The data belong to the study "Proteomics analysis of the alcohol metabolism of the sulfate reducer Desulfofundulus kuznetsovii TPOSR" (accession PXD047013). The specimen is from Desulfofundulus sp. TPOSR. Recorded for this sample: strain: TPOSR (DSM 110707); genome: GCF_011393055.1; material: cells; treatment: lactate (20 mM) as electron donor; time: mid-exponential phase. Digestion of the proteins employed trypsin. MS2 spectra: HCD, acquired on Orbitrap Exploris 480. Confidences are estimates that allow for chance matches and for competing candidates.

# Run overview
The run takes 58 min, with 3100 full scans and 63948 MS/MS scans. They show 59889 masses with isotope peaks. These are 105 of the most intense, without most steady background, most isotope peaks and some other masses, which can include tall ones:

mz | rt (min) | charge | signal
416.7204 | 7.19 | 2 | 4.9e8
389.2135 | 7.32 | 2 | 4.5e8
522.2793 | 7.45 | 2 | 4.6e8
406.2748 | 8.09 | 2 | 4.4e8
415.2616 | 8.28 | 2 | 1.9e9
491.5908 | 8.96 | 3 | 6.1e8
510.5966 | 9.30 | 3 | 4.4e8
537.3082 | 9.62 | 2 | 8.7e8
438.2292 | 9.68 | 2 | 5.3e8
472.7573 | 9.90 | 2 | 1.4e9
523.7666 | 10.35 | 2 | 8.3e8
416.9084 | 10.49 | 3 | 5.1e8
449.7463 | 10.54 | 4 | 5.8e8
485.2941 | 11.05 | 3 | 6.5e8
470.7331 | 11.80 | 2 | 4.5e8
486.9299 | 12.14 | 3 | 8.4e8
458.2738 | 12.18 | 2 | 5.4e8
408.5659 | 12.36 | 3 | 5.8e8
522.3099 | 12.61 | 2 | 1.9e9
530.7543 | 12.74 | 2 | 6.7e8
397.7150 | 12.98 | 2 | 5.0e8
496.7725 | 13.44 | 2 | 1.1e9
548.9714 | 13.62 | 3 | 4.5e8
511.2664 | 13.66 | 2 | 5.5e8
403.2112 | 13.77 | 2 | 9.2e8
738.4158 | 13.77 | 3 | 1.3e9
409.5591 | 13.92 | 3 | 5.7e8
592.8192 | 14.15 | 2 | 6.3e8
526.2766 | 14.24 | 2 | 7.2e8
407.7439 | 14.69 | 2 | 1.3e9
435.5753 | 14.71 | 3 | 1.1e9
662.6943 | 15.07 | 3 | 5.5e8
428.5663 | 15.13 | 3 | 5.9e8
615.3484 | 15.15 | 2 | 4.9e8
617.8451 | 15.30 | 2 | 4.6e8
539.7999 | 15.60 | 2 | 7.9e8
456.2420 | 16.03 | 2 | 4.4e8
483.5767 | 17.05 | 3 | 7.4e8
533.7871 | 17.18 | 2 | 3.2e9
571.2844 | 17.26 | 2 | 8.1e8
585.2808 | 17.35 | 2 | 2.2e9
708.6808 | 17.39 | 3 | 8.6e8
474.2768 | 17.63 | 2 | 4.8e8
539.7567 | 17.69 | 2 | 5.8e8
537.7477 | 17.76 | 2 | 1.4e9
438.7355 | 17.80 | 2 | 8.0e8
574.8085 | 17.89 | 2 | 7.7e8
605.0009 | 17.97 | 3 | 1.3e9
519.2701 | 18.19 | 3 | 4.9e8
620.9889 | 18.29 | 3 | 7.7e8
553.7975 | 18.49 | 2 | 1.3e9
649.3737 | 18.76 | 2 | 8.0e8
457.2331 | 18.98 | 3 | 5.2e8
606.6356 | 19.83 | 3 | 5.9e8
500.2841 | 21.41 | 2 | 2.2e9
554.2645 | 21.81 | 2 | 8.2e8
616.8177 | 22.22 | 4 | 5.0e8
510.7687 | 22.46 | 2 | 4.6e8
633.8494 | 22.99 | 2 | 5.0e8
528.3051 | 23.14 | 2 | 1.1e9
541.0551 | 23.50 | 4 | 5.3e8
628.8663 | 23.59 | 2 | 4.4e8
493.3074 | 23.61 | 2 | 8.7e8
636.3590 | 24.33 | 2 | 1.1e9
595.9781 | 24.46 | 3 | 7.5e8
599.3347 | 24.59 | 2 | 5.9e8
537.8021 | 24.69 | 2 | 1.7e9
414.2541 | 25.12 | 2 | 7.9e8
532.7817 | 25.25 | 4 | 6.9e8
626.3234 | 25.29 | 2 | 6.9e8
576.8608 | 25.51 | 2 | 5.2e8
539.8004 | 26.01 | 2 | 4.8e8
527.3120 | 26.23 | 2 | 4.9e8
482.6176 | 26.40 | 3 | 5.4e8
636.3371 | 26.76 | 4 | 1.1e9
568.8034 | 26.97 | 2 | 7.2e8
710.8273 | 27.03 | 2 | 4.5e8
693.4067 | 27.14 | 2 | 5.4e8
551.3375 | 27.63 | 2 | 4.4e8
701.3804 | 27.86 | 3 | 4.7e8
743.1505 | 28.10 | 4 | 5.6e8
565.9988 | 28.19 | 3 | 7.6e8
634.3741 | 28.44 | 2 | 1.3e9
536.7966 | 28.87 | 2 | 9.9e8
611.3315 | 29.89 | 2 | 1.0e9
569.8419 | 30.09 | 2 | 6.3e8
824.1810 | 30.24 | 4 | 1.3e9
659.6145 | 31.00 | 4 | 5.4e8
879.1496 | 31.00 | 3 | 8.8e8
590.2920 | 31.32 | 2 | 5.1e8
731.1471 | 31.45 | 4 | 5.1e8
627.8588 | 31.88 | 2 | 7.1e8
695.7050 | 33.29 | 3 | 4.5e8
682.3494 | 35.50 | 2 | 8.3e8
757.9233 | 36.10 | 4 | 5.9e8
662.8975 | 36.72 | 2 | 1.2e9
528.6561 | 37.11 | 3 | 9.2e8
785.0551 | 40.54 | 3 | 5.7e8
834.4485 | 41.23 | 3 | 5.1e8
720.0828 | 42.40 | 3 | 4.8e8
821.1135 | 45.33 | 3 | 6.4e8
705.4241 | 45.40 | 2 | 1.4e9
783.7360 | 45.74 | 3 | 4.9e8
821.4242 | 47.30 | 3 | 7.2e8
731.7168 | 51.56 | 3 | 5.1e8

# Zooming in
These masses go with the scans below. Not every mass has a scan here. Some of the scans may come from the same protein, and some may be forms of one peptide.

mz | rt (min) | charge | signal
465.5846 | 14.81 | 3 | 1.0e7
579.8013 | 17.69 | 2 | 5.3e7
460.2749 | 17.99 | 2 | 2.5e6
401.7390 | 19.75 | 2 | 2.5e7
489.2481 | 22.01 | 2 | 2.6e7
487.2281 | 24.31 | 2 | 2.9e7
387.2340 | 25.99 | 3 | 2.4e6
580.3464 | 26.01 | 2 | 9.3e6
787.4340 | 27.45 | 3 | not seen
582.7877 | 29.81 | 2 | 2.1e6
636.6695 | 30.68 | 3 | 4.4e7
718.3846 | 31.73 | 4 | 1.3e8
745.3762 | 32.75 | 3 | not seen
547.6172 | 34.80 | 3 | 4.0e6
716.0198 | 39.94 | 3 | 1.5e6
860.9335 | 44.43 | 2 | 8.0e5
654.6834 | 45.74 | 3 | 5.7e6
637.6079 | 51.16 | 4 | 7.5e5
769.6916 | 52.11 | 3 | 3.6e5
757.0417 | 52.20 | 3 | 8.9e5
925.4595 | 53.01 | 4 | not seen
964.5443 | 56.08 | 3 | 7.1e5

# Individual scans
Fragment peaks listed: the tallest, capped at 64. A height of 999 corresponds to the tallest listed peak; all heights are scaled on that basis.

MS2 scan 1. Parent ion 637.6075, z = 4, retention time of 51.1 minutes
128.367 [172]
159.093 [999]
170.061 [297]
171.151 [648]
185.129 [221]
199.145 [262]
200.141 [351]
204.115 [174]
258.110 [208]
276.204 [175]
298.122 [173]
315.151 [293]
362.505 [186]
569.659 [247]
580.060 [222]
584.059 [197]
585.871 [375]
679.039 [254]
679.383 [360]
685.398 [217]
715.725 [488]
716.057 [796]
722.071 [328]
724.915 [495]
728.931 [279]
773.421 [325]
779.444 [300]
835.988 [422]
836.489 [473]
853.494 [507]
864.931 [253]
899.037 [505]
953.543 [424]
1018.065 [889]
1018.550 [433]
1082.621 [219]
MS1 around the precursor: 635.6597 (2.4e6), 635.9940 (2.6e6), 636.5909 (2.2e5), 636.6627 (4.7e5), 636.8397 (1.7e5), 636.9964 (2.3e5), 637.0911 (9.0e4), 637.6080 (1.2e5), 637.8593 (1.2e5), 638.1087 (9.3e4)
Fragment matches: 159.093 -> immonium W, 171.151 -> a2, 199.145 -> b2, 585.871 -> y10++, 679.039 -> y18+++, 724.915 -> y12++, 853.494 -> y15++, 953.543 -> y17++, 1018.065 -> y18++
Proposed sequence: VVWQESLGTVYDKVERLIGLSR, probability 90%

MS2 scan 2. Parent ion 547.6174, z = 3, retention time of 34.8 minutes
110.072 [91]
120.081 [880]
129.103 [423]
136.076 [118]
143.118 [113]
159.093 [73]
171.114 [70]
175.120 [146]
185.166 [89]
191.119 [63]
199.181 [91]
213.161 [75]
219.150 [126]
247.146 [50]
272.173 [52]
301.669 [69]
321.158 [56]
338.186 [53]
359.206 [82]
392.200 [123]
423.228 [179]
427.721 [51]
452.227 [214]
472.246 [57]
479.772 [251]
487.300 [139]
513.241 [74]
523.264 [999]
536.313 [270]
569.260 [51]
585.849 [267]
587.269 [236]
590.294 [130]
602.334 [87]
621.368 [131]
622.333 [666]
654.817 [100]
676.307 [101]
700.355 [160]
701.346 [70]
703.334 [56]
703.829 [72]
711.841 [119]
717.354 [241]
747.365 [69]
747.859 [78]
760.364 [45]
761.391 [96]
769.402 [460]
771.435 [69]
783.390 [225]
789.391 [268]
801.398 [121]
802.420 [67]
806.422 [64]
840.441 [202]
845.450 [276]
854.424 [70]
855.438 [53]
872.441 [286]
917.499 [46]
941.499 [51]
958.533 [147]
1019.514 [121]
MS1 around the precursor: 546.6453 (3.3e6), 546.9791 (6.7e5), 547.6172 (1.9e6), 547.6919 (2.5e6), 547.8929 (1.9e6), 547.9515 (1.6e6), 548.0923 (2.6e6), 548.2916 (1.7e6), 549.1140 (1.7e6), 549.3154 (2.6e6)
Fragment matches: 120.081 -> immonium F, 136.076 -> immonium Y, 143.118 -> internal VA-CO, 171.114 -> internal VA, 175.120 -> y1, 219.150 -> internal FV-CO, 247.146 -> internal FV, 321.158 -> y2-NH3, 338.186 -> y2, 392.200 -> b7-H2O++, 427.721 -> b8-H2O++, 452.227 -> y3, 472.246 -> b4, 523.264 -> y4, 569.260 -> b5-H2O, 587.269 -> b5, 622.333 -> y5, 700.355 -> b6, 769.402 -> y6, 783.390 -> b7-H2O, 801.398 -> b7, 840.441 -> y7, 854.424 -> b8-H2O, 872.441 -> b8, 1019.514 -> b9
Proposed sequence: KDIDDLTAFVANYR, probability 99%
Probable second peptide in the scan: RPDGSYIKFDENAAVIIKDDKSPR (5+), giving 272.173 -> y2, 359.206 -> y3, 487.300 -> y4, 513.241 -> b5, 676.307 -> b6, 717.354 -> y6, 789.391 -> b7, 845.450 -> y7, 958.533 -> y8

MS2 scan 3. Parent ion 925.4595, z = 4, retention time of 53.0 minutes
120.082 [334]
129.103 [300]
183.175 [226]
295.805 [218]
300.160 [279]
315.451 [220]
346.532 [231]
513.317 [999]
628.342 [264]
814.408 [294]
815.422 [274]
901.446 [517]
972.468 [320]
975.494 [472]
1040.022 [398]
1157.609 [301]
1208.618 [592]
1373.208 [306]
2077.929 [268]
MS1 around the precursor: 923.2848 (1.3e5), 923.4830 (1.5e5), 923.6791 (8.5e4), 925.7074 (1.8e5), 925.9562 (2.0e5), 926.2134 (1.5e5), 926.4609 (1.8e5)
Fragment matches: 120.082 -> immonium F, 300.160 -> b3, 513.317 -> y5, 628.342 -> y6, 814.408 -> y8, 901.446 -> y9, 972.468 -> y10, 1208.618 -> y23++, 2077.929 -> b19-NH3
Proposed sequence: ADLVTNMVYEFPELQGVMGREYALASGEDPAVAR, probability 60%

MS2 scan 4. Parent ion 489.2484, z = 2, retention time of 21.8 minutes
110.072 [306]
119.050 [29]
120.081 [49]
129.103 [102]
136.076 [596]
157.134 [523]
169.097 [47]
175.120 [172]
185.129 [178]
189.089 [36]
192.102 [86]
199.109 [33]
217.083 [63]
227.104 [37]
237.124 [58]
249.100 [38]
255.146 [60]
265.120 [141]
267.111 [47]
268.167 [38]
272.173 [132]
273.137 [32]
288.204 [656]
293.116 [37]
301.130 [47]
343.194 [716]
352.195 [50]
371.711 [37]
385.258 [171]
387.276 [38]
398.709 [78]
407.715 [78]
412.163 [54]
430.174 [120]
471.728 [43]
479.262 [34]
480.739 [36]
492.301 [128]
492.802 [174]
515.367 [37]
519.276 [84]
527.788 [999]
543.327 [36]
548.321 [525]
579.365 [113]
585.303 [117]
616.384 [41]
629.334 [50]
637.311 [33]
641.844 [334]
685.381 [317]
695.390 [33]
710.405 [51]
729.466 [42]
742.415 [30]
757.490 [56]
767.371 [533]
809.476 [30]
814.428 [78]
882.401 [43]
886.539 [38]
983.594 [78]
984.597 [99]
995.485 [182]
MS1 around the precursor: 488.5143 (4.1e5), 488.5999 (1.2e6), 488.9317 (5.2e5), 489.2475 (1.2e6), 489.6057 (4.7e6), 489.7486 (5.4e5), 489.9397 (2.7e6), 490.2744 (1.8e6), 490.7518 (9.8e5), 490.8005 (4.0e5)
Fragment matches: 110.072 -> immonium H, 136.076 -> immonium Y, 175.120 -> y1, 255.146 -> y2-NH3, 265.120 -> a2, 272.173 -> y2, 293.116 -> b2, 343.194 -> y5++, 385.258 -> y3, 398.709 -> y6-H2O++, 407.715 -> y6++, 412.163 -> b3-H2O, 430.174 -> b3, 480.739 -> parent-NH3++, 548.321 -> y4, 685.381 -> y5, 814.428 -> y6
Proposed sequence: YEHYLPR, probability 99%

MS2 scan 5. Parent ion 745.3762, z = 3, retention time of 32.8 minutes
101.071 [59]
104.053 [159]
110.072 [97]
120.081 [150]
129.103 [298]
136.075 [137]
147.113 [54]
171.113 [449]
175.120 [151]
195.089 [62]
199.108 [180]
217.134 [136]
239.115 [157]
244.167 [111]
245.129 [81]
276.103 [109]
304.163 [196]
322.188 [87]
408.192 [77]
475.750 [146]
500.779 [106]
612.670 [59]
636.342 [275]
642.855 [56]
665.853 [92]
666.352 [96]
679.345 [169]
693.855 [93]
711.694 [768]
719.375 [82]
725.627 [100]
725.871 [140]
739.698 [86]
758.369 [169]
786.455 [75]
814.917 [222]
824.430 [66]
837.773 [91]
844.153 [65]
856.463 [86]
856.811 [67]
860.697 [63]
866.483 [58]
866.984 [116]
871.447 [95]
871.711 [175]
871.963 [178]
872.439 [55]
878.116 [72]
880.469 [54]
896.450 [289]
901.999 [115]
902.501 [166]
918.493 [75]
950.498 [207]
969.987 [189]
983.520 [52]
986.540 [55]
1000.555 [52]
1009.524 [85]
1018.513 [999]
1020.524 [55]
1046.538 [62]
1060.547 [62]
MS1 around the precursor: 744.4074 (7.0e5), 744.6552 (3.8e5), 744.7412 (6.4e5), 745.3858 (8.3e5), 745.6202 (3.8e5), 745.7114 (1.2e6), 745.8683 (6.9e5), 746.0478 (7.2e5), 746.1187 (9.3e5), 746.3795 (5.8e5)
Fragment matches: 120.081 -> immonium F, 136.075 -> immonium Y, 171.113 -> a2, 175.120 -> y1, 199.108 -> b2, 217.134 -> internal PF-CO, 245.129 -> internal PF, 408.192 -> internal PFY, 500.779 -> y8++, 636.342 -> y11++, 679.345 -> y17+++, 693.855 -> y12++, 711.694 -> y18+++, 719.375 -> b6, 739.698 -> parent-NH3+++, 758.369 -> y13++, 786.455 -> y6, 814.917 -> y14++, 896.450 -> y15++, 969.987 -> y16++, 983.520 -> y8-NH3, 1000.555 -> y8, 1018.513 -> y17++
Proposed sequence: TPPFYIEDGVDVDENVRLR, probability 99%

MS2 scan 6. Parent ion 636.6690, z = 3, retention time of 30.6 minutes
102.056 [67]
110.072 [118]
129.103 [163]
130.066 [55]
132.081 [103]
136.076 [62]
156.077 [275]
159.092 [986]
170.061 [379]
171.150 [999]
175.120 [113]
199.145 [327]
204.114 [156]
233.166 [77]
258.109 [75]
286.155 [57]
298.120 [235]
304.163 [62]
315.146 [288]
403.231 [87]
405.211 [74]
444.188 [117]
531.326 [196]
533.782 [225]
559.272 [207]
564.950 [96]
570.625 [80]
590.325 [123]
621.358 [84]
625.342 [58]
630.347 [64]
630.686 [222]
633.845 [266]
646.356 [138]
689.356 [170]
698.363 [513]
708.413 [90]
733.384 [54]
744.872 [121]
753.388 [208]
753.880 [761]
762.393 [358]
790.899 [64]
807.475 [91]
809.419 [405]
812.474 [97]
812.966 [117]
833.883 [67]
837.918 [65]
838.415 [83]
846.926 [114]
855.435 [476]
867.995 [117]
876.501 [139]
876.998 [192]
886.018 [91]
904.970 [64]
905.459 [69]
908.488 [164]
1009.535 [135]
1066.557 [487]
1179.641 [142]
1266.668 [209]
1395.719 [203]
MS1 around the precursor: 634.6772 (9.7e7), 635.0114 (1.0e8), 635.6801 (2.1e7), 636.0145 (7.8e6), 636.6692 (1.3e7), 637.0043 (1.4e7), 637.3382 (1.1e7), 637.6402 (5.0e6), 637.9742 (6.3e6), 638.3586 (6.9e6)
Compared with scan 1, this peptide measures about 639.42 Da lighter. Recurring here: scan 1's b2. Moved by the same mass, divided by the ion's charge: that scan's y12++ to 405.211 (y6++ here), y15++ to 533.782 (y9++ here), y17++ to 633.845 (y11++ here), y18++ to 698.363 (y12++ here).
Fragment matches: 102.056 -> immonium E, 136.076 -> immonium Y, 159.092 -> immonium W, 171.150 -> a2, 175.120 -> y1, 199.145 -> b2, 258.109 -> internal QE, 286.155 -> y2-H2O, 304.163 -> y2, 315.146 -> internal WQ, 403.231 -> y3, 405.211 -> y6++, 444.188 -> internal WQE, 531.326 -> y4, 533.782 -> y9++, 570.625 -> y14+++, 590.325 -> y10++, 633.845 -> y11++, 646.356 -> y5, 689.356 -> y12-H2O++, 698.363 -> y12++, 744.872 -> b13-NH3++, 753.388 -> b13++, 753.880 -> y13-NH3++, 762.393 -> y13++, 809.419 -> y6, 846.926 -> y14-NH3++, 855.435 -> y14++, 904.970 -> y15++, 908.488 -> y7, 1009.535 -> y8, 1066.557 -> y9, 1179.641 -> y10, 1266.668 -> y11, 1395.719 -> y12
Proposed sequence: VVWQESLGTVYDKVER, probability 99%

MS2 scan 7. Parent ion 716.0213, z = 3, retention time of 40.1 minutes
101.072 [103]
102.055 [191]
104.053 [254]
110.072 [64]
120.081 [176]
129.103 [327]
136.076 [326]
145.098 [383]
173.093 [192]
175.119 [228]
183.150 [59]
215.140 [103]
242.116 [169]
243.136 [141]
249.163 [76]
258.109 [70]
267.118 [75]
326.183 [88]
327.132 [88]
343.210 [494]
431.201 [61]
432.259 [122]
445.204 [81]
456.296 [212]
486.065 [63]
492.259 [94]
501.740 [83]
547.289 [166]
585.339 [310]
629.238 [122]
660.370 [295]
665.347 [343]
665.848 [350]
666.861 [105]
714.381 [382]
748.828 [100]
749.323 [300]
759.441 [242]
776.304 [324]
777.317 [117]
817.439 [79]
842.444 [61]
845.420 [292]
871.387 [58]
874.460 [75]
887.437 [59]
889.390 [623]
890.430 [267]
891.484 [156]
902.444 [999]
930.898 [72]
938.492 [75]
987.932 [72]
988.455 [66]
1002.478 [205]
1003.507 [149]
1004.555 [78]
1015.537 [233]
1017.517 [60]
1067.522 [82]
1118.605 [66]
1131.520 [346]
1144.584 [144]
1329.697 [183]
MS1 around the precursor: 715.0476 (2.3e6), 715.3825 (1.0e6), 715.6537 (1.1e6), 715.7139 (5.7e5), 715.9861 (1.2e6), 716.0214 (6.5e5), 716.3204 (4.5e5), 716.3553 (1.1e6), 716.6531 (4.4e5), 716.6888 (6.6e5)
Fragment matches: 101.072 -> immonium Q, 102.055 -> immonium E, 104.053 -> immonium M, 110.072 -> immonium H, 120.081 -> immonium F, 175.119 -> y1, 215.140 -> internal LE-CO, 243.136 -> internal LE, 326.183 -> y3-NH3, 343.210 -> y3, 431.201 -> internal EIGM, 445.204 -> b7++, 456.296 -> y4, 501.740 -> b8++, 585.339 -> y5, 629.238 -> b5, 714.381 -> y6, 776.304 -> b6, 845.420 -> y7, 871.387 -> b7-H2O, 889.390 -> b7, 902.444 -> y8, 1002.478 -> b8, 1015.537 -> y9, 1067.522 -> b9-CH4SO, 1131.520 -> b9, 1144.584 -> y10
Proposed sequence: M[Oxidation]HTQDFLLEIGMEEIPAR, probability 99%

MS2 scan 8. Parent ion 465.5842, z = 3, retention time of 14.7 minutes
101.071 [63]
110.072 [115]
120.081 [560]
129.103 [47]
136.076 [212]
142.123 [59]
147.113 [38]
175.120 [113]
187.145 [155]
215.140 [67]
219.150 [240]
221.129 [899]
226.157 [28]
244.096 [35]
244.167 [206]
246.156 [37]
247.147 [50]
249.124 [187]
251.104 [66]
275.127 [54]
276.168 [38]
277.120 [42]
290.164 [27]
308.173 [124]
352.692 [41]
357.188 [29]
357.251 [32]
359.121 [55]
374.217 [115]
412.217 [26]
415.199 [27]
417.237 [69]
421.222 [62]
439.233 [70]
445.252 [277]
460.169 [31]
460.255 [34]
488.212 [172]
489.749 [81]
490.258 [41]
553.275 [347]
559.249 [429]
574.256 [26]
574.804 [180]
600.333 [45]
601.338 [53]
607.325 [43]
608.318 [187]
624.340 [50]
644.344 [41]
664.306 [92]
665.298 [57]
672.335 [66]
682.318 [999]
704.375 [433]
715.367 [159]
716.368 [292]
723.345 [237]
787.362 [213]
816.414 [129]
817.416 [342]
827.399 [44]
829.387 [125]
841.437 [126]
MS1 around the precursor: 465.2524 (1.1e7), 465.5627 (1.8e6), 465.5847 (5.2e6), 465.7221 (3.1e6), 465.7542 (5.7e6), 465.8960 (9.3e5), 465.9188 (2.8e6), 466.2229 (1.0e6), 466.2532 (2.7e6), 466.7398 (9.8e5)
Fragment matches: 110.072 -> immonium H, 120.081 -> immonium F, 175.120 -> y1, 219.150 -> a2, 247.147 -> b2, 308.173 -> internal AVH, 352.692 -> y6++, 412.217 -> y7-H2O++, 421.222 -> y7++, 460.255 -> y4, 489.749 -> y8++, 574.804 -> y10++, 607.325 -> y5, 624.340 -> y11++, 704.375 -> y6, 841.437 -> y7
Proposed sequence: FVAVHHPFTSPR, probability 99%
Probable second peptide in the scan: SREDAIDYAQAR (3+), giving 246.156 -> y2, 374.217 -> y3, 445.252 -> y4, 488.212 -> b4, 559.249 -> b5, 608.318 -> y5, 672.335 -> b6, 723.345 -> y6, 787.362 -> b7

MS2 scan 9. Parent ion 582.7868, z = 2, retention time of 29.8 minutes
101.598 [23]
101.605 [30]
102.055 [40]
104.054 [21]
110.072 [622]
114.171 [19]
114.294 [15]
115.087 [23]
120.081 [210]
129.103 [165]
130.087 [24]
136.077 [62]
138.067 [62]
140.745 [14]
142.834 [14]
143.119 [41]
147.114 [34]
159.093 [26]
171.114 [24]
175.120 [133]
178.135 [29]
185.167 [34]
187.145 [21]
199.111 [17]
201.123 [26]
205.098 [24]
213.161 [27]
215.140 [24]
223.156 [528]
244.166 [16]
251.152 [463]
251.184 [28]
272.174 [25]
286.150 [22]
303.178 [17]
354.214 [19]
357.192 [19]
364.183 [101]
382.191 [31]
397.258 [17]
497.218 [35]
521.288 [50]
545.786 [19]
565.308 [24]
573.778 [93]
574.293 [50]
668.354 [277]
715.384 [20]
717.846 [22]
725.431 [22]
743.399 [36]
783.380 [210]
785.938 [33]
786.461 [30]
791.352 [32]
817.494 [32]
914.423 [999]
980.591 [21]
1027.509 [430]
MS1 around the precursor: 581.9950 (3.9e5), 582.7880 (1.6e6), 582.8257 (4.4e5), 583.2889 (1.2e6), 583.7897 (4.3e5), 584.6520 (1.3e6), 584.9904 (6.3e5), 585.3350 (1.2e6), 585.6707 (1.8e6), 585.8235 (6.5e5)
Fragment matches: 104.054 -> immonium M, 110.072 -> immonium H, 120.081 -> immonium F, 175.120 -> y1, 223.156 -> a2, 251.152 -> b2, 286.150 -> y2-NH3, 303.178 -> y2, 357.192 -> y3-NH3, 364.183 -> b3-H2O, 382.191 -> b3, 497.218 -> b4, 521.288 -> y4, 573.778 -> parent-H2O++, 668.354 -> y5, 783.380 -> y6, 791.352 -> b6, 914.423 -> y7, 1027.509 -> y8
Proposed sequence: HLMDFFAQR, probability 99%

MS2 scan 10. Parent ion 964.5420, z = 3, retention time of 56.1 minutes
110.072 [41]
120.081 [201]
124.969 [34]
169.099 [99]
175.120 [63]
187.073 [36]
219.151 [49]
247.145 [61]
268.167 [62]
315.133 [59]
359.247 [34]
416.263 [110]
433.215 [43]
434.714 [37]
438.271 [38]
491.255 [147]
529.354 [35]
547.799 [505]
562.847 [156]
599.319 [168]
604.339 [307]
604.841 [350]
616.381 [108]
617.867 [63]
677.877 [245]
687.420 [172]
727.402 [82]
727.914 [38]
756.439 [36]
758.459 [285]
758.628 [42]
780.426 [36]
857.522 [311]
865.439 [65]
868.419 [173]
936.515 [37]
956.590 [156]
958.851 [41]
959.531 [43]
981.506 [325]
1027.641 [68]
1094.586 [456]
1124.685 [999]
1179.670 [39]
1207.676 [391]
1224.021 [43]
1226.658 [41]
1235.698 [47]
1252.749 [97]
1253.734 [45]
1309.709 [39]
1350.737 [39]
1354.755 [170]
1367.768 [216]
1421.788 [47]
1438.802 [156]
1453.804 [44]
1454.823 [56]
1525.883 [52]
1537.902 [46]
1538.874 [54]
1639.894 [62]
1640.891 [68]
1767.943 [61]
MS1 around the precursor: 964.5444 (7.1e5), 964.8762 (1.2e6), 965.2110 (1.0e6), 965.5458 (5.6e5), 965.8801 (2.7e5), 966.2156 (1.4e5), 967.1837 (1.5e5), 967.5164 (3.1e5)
Fragment matches: 120.081 -> immonium F, 169.099 -> internal PA, 175.120 -> y1, 187.073 -> internal AD, 219.151 -> internal FV-CO, 247.145 -> internal FV, 268.167 -> internal PAV, 315.133 -> internal ADQ, 359.247 -> y3, 416.263 -> y4, 434.714 -> b8++, 438.271 -> internal PAVVA, 491.255 -> b9++, 529.354 -> y5, 547.799 -> b10++, 562.847 -> y12++, 599.319 -> b5, 604.339 -> b11++, 604.841 -> b11++ isotope, 616.381 -> y6, 617.867 -> y13-H2O++, 677.877 -> b12++, 687.420 -> y7, 727.402 -> b13++, 758.459 -> y8, 857.522 -> y9, 868.419 -> b8, 956.590 -> y10, 958.851 -> parent-NH3+++, 981.506 -> b9, 1027.641 -> y11, 1094.586 -> b10, 1124.685 -> y12, 1207.676 -> b11, 1235.698 -> y13-NH3, 1252.749 -> y13, 1350.737 -> y14-NH3, 1354.755 -> b12, 1367.768 -> y14, 1421.788 -> y15-NH3, 1438.802 -> y15, 1453.804 -> b13, 1537.902 -> y16, 1639.894 -> b15, 1640.891 -> b15 isotope, 1767.943 -> b16
Proposed sequence: RLEAEPGDLLLFVADQPAVVAASLGALR, probability 99%

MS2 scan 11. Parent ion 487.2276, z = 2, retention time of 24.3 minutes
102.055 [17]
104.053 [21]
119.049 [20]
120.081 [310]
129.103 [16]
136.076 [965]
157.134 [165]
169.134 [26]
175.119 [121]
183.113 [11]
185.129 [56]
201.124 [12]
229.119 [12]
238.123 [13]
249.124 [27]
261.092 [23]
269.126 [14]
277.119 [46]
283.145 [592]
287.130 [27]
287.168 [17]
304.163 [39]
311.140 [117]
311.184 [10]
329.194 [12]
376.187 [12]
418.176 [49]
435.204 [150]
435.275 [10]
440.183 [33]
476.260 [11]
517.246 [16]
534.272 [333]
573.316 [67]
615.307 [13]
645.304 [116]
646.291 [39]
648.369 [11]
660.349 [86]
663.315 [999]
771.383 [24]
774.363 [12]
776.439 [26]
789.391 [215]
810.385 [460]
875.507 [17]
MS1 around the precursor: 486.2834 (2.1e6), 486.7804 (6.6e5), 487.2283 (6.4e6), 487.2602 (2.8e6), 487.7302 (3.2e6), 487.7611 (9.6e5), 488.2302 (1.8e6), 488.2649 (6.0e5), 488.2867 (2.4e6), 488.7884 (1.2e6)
Fragment matches: 102.055 -> immonium E, 104.053 -> immonium M, 120.081 -> immonium F, 136.076 -> immonium Y, 175.119 -> y1, 201.124 -> internal EV-CO, 229.119 -> internal EV, 249.124 -> internal FE-CO, 261.092 -> internal ME, 277.119 -> internal FE, 283.145 -> a2, 304.163 -> y2, 311.140 -> b2, 376.187 -> internal FEV, 418.176 -> y3-NH3, 435.204 -> y3, 440.183 -> b3, 517.246 -> y4-NH3, 534.272 -> y4, 645.304 -> y5-H2O, 646.291 -> y5-NH3, 663.315 -> y5, 810.385 -> y6
Proposed sequence: YFEVMER, probability 99%

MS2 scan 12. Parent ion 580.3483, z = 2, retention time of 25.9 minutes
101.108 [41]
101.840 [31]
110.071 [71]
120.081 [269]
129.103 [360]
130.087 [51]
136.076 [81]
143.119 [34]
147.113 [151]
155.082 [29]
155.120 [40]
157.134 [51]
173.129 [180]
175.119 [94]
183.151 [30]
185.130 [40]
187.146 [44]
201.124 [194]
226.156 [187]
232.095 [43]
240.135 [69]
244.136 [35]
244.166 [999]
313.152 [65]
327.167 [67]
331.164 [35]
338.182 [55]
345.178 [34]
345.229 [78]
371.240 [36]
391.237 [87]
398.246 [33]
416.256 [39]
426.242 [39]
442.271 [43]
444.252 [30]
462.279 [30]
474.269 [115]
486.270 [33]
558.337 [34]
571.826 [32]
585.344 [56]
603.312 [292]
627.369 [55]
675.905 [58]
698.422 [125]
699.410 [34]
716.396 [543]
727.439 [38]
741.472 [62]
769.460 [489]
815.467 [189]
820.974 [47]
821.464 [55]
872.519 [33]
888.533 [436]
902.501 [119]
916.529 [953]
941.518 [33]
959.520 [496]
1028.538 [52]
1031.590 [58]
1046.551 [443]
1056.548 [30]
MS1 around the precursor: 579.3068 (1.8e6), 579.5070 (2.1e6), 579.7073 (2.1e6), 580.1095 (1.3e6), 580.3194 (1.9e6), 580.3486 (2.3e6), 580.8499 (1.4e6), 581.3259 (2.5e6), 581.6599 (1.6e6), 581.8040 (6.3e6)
Fragment matches: 101.108 -> immonium K, 120.081 -> immonium F, 129.103 -> y1-H2O, 130.087 -> y1-NH3, 147.113 -> y1, 187.146 -> a2, 226.156 -> y2-H2O, 244.166 -> y2, 371.240 -> b3, 391.237 -> y3, 462.279 -> y4, 486.270 -> b4, 558.337 -> y5-NH3, 585.344 -> b5, 698.422 -> b6, 769.460 -> b7, 888.533 -> a8, 916.529 -> b8
Proposed sequence: TIRDVIAFPK, probability 99%

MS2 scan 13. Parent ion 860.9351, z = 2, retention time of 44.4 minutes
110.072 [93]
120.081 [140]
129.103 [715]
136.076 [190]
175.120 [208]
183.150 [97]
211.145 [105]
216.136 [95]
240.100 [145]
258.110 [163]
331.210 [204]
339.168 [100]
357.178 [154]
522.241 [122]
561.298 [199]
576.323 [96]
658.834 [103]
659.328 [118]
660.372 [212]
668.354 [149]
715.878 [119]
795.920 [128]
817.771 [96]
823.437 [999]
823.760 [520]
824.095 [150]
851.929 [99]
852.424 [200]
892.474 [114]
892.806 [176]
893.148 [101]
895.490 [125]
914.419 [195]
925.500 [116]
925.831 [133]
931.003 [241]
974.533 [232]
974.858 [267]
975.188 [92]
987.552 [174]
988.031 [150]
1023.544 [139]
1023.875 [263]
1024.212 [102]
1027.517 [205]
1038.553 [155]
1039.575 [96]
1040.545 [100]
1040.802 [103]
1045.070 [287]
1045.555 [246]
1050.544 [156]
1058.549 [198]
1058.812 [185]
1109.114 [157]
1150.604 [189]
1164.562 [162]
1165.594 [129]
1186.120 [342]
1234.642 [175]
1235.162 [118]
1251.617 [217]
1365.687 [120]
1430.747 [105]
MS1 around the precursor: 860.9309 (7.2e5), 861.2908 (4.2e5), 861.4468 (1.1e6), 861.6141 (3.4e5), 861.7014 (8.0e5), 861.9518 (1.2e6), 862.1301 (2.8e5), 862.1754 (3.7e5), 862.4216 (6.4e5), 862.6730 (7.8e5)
Against scan 9, the neutral mass is about 556.30 Da heavier. The peaks in common include scan 9's y1, y5, y7 and y8.
Fragment matches: 110.072 -> immonium H, 120.081 -> immonium F, 175.120 -> y1, 240.100 -> b2-H2O, 258.110 -> b2, 339.168 -> b3-H2O, 357.178 -> b3, 668.354 -> y5, 851.929 -> parent-H2O++, 852.424 -> parent-NH3++, 914.419 -> y7, 1027.517 -> y8, 1164.562 -> y9, 1251.617 -> y10
Proposed sequence: EQVISHLMDFFAQR, probability 99%

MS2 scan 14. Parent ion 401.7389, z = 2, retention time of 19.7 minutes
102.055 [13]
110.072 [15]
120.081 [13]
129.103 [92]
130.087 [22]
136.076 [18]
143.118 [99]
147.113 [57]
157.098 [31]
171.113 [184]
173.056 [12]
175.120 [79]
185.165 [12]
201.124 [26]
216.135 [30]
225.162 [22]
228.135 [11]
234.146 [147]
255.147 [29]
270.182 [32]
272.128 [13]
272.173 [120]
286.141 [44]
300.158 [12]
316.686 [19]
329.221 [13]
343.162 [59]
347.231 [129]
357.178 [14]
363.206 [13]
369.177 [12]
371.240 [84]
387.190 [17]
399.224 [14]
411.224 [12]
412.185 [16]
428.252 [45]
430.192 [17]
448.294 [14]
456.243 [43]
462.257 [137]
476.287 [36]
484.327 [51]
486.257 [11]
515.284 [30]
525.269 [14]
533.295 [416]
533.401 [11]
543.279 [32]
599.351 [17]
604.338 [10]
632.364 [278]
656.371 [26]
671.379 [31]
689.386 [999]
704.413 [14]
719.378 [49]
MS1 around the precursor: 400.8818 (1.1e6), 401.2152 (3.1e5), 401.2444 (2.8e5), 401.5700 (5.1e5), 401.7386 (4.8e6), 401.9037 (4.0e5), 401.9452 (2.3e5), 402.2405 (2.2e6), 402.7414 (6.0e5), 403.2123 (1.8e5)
Fragment matches: 129.103 -> y1-H2O, 130.087 -> y1-NH3, 143.118 -> a2, 147.113 -> y1, 157.098 -> internal GV, 171.113 -> b2, 201.124 -> internal LS, 216.135 -> y2-H2O, 228.135 -> internal GVA, 234.146 -> y2, 270.182 -> b3, 286.141 -> internal VAD, 300.158 -> internal ADL, 316.686 -> y6++, 329.221 -> y3-H2O, 343.162 -> internal GVAD, 347.231 -> y3, 387.190 -> internal ADLS, 399.224 -> internal VADL, 428.252 -> a5, 456.243 -> b5, 462.257 -> y4, 515.284 -> y5-H2O, 533.295 -> y5, 632.364 -> y6, 671.379 -> y7-H2O, 689.386 -> y7
Proposed sequence: LGVADLSK, probability 99%

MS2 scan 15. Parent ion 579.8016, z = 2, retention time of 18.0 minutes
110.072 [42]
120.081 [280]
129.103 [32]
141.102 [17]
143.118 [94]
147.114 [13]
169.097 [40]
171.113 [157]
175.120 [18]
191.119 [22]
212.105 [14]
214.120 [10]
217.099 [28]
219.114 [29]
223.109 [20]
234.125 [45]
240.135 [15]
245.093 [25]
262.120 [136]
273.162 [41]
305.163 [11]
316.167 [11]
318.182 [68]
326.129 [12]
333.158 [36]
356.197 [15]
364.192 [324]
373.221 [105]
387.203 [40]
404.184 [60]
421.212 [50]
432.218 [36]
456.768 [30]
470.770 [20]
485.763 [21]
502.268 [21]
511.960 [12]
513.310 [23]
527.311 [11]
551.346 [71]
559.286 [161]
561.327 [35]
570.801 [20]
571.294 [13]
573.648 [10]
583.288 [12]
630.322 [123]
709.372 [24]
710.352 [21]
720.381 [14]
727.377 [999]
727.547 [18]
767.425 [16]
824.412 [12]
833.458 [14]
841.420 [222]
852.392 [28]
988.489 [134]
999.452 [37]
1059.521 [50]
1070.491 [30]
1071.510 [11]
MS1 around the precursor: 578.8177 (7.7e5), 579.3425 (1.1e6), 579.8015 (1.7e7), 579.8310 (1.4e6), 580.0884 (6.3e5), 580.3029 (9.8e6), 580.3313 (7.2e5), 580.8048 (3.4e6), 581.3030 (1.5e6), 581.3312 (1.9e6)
Fragment matches: 120.081 -> immonium F, 141.102 -> internal PA-CO, 143.118 -> a2, 169.097 -> internal PA, 171.113 -> b2, 175.120 -> y1, 191.119 -> internal AF-CO, 212.105 -> internal NP, 219.114 -> internal AF, 234.125 -> internal FN-CO, 262.120 -> internal FN, 318.182 -> b3, 333.158 -> internal AFN, 356.197 -> y3-NH3, 364.192 -> y7++, 373.221 -> y3, 421.212 -> y8++, 502.268 -> y4, 559.286 -> y5, 570.801 -> parent-H2O++, 583.288 -> b6-NH3, 630.322 -> y6, 709.372 -> y7-H2O, 710.352 -> y7-NH3, 727.377 -> y7, 841.420 -> y8, 988.489 -> y9, 1059.521 -> y10
Proposed sequence: VAFNPAGEPTR, probability 99%

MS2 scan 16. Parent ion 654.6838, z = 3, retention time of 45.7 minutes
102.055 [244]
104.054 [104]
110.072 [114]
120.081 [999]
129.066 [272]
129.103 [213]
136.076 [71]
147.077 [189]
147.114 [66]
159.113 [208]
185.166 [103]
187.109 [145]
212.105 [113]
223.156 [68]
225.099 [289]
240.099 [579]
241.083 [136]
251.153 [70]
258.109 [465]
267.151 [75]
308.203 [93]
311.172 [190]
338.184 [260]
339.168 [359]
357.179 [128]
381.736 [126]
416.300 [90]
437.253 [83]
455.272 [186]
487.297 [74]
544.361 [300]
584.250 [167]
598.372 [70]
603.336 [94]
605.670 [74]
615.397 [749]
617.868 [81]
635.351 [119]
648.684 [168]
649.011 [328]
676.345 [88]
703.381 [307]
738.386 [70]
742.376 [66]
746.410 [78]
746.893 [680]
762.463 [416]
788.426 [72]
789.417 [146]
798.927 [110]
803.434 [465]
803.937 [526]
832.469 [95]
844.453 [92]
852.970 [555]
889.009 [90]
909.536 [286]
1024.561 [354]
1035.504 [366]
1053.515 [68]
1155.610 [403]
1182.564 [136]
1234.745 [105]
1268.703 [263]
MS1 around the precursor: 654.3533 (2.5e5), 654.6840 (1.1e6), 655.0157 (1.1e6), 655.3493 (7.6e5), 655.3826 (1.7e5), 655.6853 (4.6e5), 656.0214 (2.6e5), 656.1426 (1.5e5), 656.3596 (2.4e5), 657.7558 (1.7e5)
Compared with scan 13, the neutral mass is about 241.17 Da heavier. Shared peaks include that scan's b2 and b3. Shifted by that mass: scan 13's y1 to 416.300 (y3 here), y5 to 909.536 (y7 here), y7 to 1155.610 (y9 here), y8 to 1268.703 (y10 here).
Fragment matches: 102.055 -> a1, 104.054 -> immonium M, 110.072 -> immonium H, 120.081 -> immonium F, 129.103 -> y1-H2O, 147.114 -> y1, 223.156 -> internal HL-CO, 225.099 -> internal SH, 240.099 -> b2-H2O, 241.083 -> b2-NH3, 251.153 -> internal HL, 258.109 -> b2, 308.203 -> y5++, 338.184 -> internal ISH, 339.168 -> b3-H2O, 357.179 -> b3, 381.736 -> y6++, 416.300 -> y3, 437.253 -> internal VISH, 455.272 -> y7++, 544.361 -> y4, 598.372 -> y5-NH3, 615.397 -> y5, 648.684 -> parent-H2O+++, 649.011 -> parent-NH3+++, 676.345 -> b6-H2O, 703.381 -> y11++, 738.386 -> y12-NH3++, 746.893 -> y12++, 762.463 -> y6, 803.434 -> y13++, 803.937 -> y13++ isotope, 844.453 -> y14-NH3++, 852.970 -> y14++, 909.536 -> y7, 1024.561 -> y8, 1035.504 -> b9-H2O, 1053.515 -> b9, 1155.610 -> y9, 1182.564 -> b10-H2O, 1268.703 -> y10
Proposed sequence: EQVISHLMDFFAQRLK, probability 99%

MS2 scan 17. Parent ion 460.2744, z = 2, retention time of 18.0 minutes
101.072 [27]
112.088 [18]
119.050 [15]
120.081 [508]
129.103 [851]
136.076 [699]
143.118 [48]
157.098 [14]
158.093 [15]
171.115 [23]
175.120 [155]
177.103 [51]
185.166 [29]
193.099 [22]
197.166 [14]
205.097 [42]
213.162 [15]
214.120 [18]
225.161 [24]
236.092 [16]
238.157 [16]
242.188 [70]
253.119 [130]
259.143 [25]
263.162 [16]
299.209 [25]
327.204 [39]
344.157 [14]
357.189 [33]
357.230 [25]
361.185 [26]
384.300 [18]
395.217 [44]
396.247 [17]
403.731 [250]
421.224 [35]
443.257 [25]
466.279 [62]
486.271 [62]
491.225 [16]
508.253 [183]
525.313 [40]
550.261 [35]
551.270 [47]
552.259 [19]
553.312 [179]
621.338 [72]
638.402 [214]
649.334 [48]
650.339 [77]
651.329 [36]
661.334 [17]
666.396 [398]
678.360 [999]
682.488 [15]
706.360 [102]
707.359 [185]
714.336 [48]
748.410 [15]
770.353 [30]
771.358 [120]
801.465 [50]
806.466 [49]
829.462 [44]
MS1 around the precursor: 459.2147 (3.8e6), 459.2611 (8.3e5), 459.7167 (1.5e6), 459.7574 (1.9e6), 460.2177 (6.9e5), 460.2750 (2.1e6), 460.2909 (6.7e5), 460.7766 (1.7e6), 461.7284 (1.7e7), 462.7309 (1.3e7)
Fragment matches: 112.088 -> immonium R-NH3, 120.081 -> immonium F, 158.093 -> y1-NH3, 175.120 -> y1, 225.161 -> b2-NH3, 242.188 -> b2, 299.209 -> b3, 344.157 -> y3-NH3, 361.185 -> y3, 395.217 -> y7-NH3++, 403.731 -> y7++, 491.225 -> y4-NH3, 508.253 -> y4, 621.338 -> y5, 661.334 -> y6-NH3, 678.360 -> y6
Proposed sequence: LKGIFADR, probability 99%

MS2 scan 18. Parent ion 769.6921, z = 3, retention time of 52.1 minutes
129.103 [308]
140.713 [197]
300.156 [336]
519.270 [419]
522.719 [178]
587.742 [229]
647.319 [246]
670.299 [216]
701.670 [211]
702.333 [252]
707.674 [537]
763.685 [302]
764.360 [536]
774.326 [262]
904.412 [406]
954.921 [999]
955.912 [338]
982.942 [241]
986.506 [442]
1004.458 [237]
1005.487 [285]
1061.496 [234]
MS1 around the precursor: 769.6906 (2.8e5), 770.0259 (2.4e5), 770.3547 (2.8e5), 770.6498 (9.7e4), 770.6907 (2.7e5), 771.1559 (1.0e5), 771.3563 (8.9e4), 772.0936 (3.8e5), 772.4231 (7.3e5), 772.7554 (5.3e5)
Fragment matches: 300.156 -> b3, 519.270 -> y5, 647.319 -> y6, 763.685 -> parent-H2O+++, 904.412 -> y15++, 954.921 -> y16++, 986.506 -> y9, 1004.458 -> y17++
Proposed sequence: ADLVTNMVYEFPELQGVMGR + a calcium ion in place of two protons (+37.947 Da) (site open), probability 40%

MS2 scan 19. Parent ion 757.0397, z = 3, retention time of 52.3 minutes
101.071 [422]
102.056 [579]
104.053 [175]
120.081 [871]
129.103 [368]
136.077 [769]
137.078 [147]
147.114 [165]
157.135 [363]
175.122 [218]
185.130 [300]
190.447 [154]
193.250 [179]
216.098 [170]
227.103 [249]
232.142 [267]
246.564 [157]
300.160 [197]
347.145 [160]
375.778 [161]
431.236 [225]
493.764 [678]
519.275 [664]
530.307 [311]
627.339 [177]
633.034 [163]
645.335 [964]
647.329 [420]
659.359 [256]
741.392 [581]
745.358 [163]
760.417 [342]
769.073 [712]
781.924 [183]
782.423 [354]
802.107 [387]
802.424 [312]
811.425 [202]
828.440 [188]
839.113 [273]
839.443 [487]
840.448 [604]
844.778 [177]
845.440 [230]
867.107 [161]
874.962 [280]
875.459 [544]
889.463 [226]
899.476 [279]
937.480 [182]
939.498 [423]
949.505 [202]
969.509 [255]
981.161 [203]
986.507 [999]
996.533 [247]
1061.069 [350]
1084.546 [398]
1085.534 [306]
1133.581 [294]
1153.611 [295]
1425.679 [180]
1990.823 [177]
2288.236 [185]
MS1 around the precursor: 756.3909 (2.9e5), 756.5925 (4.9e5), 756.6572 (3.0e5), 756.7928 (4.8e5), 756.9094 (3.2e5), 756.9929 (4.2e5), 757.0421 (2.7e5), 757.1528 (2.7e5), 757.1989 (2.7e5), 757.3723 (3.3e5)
Fragment matches: 101.071 -> immonium Q, 102.056 -> immonium E, 104.053 -> immonium M, 120.081 -> immonium F, 136.077 -> immonium Y, 137.078 -> immonium Y isotope, 175.122 -> y1, 232.142 -> y2, 300.160 -> b3, 493.764 -> y9++, 519.275 -> y5, 647.329 -> y6, 745.358 -> b7, 760.417 -> y7, 889.463 -> y8, 986.507 -> y9, 1133.581 -> y10, 1425.679 -> y12
Proposed sequence: ADLVTNMVYEFPELQGVMGR, probability 99%

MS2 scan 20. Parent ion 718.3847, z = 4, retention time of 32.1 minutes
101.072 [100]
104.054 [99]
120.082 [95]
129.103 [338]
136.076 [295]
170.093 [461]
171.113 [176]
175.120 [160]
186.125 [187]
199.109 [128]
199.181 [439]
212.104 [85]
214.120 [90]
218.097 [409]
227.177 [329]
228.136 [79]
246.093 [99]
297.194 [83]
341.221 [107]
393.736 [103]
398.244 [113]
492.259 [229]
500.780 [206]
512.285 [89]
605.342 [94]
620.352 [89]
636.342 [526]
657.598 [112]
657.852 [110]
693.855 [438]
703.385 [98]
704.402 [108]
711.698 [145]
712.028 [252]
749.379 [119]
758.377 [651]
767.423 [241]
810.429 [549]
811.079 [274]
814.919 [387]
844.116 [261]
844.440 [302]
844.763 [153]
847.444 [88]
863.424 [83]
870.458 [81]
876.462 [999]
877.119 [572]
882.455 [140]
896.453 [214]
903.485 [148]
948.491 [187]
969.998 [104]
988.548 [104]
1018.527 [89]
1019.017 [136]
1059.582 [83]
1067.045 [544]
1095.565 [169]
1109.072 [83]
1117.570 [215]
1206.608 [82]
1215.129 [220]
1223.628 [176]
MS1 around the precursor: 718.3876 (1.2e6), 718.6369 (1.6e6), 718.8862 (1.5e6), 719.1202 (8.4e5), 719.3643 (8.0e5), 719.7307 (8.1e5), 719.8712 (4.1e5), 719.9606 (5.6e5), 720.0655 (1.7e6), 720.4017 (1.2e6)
Against scan 5, the neutral mass is about 636.40 Da heavier. Shared peaks include that scan's y11++, y12++, y13++, y14++, y15++, y16++, y17++ and y18+++.
Fragment matches: 120.082 -> immonium F, 136.076 -> immonium Y, 171.113 -> internal TP-CO, 175.120 -> y1, 186.125 -> internal NV-CO, 199.109 -> internal TP, 199.181 -> a2, 212.104 -> internal NP, 214.120 -> internal NV, 227.177 -> b2, 228.136 -> internal LN, 297.194 -> internal PAK, 341.221 -> b3, 393.736 -> y6++, 398.244 -> internal PAKT, 500.780 -> y8++, 636.342 -> y11++, 693.855 -> y12++, 711.698 -> y18+++, 712.028 -> y18+++ isotope, 749.379 -> y13-H2O++, 758.377 -> y13++, 814.919 -> y14++, 844.116 -> y22+++, 896.453 -> y15++, 969.998 -> y16++, 1018.527 -> y17++, 1067.045 -> y18++, 1109.072 -> y19-NH3++, 1117.570 -> y19++
Proposed sequence: ILNPAKTPPFYIEDGVDVDENVRLR, probability 99%

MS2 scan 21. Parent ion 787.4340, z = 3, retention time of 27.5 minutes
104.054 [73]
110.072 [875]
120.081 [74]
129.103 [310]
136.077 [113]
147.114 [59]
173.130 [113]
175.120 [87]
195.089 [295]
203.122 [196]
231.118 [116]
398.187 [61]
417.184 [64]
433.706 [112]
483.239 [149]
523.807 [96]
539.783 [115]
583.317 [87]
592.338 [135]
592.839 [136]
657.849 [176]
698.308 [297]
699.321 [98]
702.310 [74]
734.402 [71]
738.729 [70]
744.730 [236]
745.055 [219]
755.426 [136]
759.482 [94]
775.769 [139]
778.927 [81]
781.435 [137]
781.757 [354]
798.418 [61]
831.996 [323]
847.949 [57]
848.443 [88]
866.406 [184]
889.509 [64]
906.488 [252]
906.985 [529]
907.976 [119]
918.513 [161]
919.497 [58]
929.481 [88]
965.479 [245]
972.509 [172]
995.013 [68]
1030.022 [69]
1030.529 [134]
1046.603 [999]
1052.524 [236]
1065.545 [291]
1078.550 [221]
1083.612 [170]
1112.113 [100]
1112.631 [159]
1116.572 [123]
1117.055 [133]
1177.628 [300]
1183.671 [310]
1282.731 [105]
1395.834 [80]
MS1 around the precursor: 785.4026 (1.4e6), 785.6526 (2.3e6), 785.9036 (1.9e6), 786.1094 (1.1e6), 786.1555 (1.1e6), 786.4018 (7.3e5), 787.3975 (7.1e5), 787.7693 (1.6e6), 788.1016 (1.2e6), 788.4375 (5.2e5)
Fragment matches: 110.072 -> immonium H, 129.103 -> y1-H2O, 136.077 -> immonium Y, 147.114 -> y1, 195.089 -> b2, 398.187 -> b8++, 433.706 -> b9++, 483.239 -> b10++, 523.807 -> y9++, 539.783 -> b11++, 583.317 -> y10-H2O++, 592.338 -> y10++, 592.839 -> y10++ isotope, 657.849 -> b13++, 698.308 -> b7, 781.435 -> parent-H2O+++, 781.757 -> parent-NH3+++, 831.996 -> y15++, 866.406 -> b9, 889.509 -> y16++, 965.479 -> b10, 1046.603 -> y9, 1078.550 -> b11, 1083.612 -> y20++, 1112.113 -> y21++, 1177.628 -> b12, 1183.671 -> y10, 1282.731 -> y11, 1395.834 -> y12
Proposed sequence: HGSTTVDPAVLVHPAEVALYK[Formyl]K, probability 45%

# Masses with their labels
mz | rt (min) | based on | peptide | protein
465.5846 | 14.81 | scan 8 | FVAVHHPFTSPR | aspS
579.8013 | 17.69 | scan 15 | VAFNPAGEPTR | glyS
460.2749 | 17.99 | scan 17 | LKGIFADR | glyS
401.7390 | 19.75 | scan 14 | LGVADLSK | glyS
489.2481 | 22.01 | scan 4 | YEHYLPR | glyS
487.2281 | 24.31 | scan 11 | YFEVMER | glyS
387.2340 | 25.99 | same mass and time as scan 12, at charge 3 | TIRDVIAFPK | aspS
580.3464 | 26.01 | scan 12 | TIRDVIAFPK | aspS
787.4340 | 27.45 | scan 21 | HGSTTVDPAVLVHPAEVALYK[Formyl]K (only a guess) | glyS, if the peptide is right
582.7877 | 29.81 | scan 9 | HLMDFFAQR | glyS
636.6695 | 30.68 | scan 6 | VVWQESLGTVYDKVER | glyS
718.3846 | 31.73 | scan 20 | ILNPAKTPPFYIEDGVDVDENVRLR | aspS
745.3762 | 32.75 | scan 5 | TPPFYIEDGVDVDENVRLR | aspS
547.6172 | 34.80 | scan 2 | KDIDDLTAFVANYR | aspS
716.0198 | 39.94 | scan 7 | M[Oxidation]HTQDFLLEIGMEEIPAR | glyS
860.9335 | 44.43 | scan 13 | EQVISHLMDFFAQR | glyS
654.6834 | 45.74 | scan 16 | EQVISHLMDFFAQRLK | glyS
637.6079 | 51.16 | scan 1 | VVWQESLGTVYDKVERLIGLSR | glyS
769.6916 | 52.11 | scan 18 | ADLVTNMVYEFPELQGVMGR, carrying a calcium ion in place of two protons (+37.947 Da) at an undetermined site (only a guess) | glyS, if the peptide is right
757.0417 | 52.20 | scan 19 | ADLVTNMVYEFPELQGVMGR | glyS
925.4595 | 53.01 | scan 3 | ADLVTNMVYEFPELQGVMGREYALASGEDPAVAR (uncertain) | glyS, if the peptide is right
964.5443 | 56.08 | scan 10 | RLEAEPGDLLLFVADQPAVVAASLGALR | aspS

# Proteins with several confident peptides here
- Scans 1, 4, 6, 7, 9, 11, 13, 14, 15, 16, 17 and 19: 12 peptides of Glycine--tRNA ligase beta subunit (glyS, A0A1M6A5V4, Desulfofundulus thermosubterraneus). These scans cover residues 1-18, 79-89, 205-211, 351-372, 397-416, 433-439, 524-545 and 683-690 of its 701 residues. Scans 3, 18 and 21 may belong here too.
- Scans 2, 5, 8, 10, 12 and 20: 6 peptides of Aspartate--tRNA(Asp/Asn) ligase (aspS, A0A1M6IE55, Desulfofundulus thermosubterraneus). These scans cover residues 110-134, 343-356, 389-416, 451-462 and 554-563 of its 599 residues.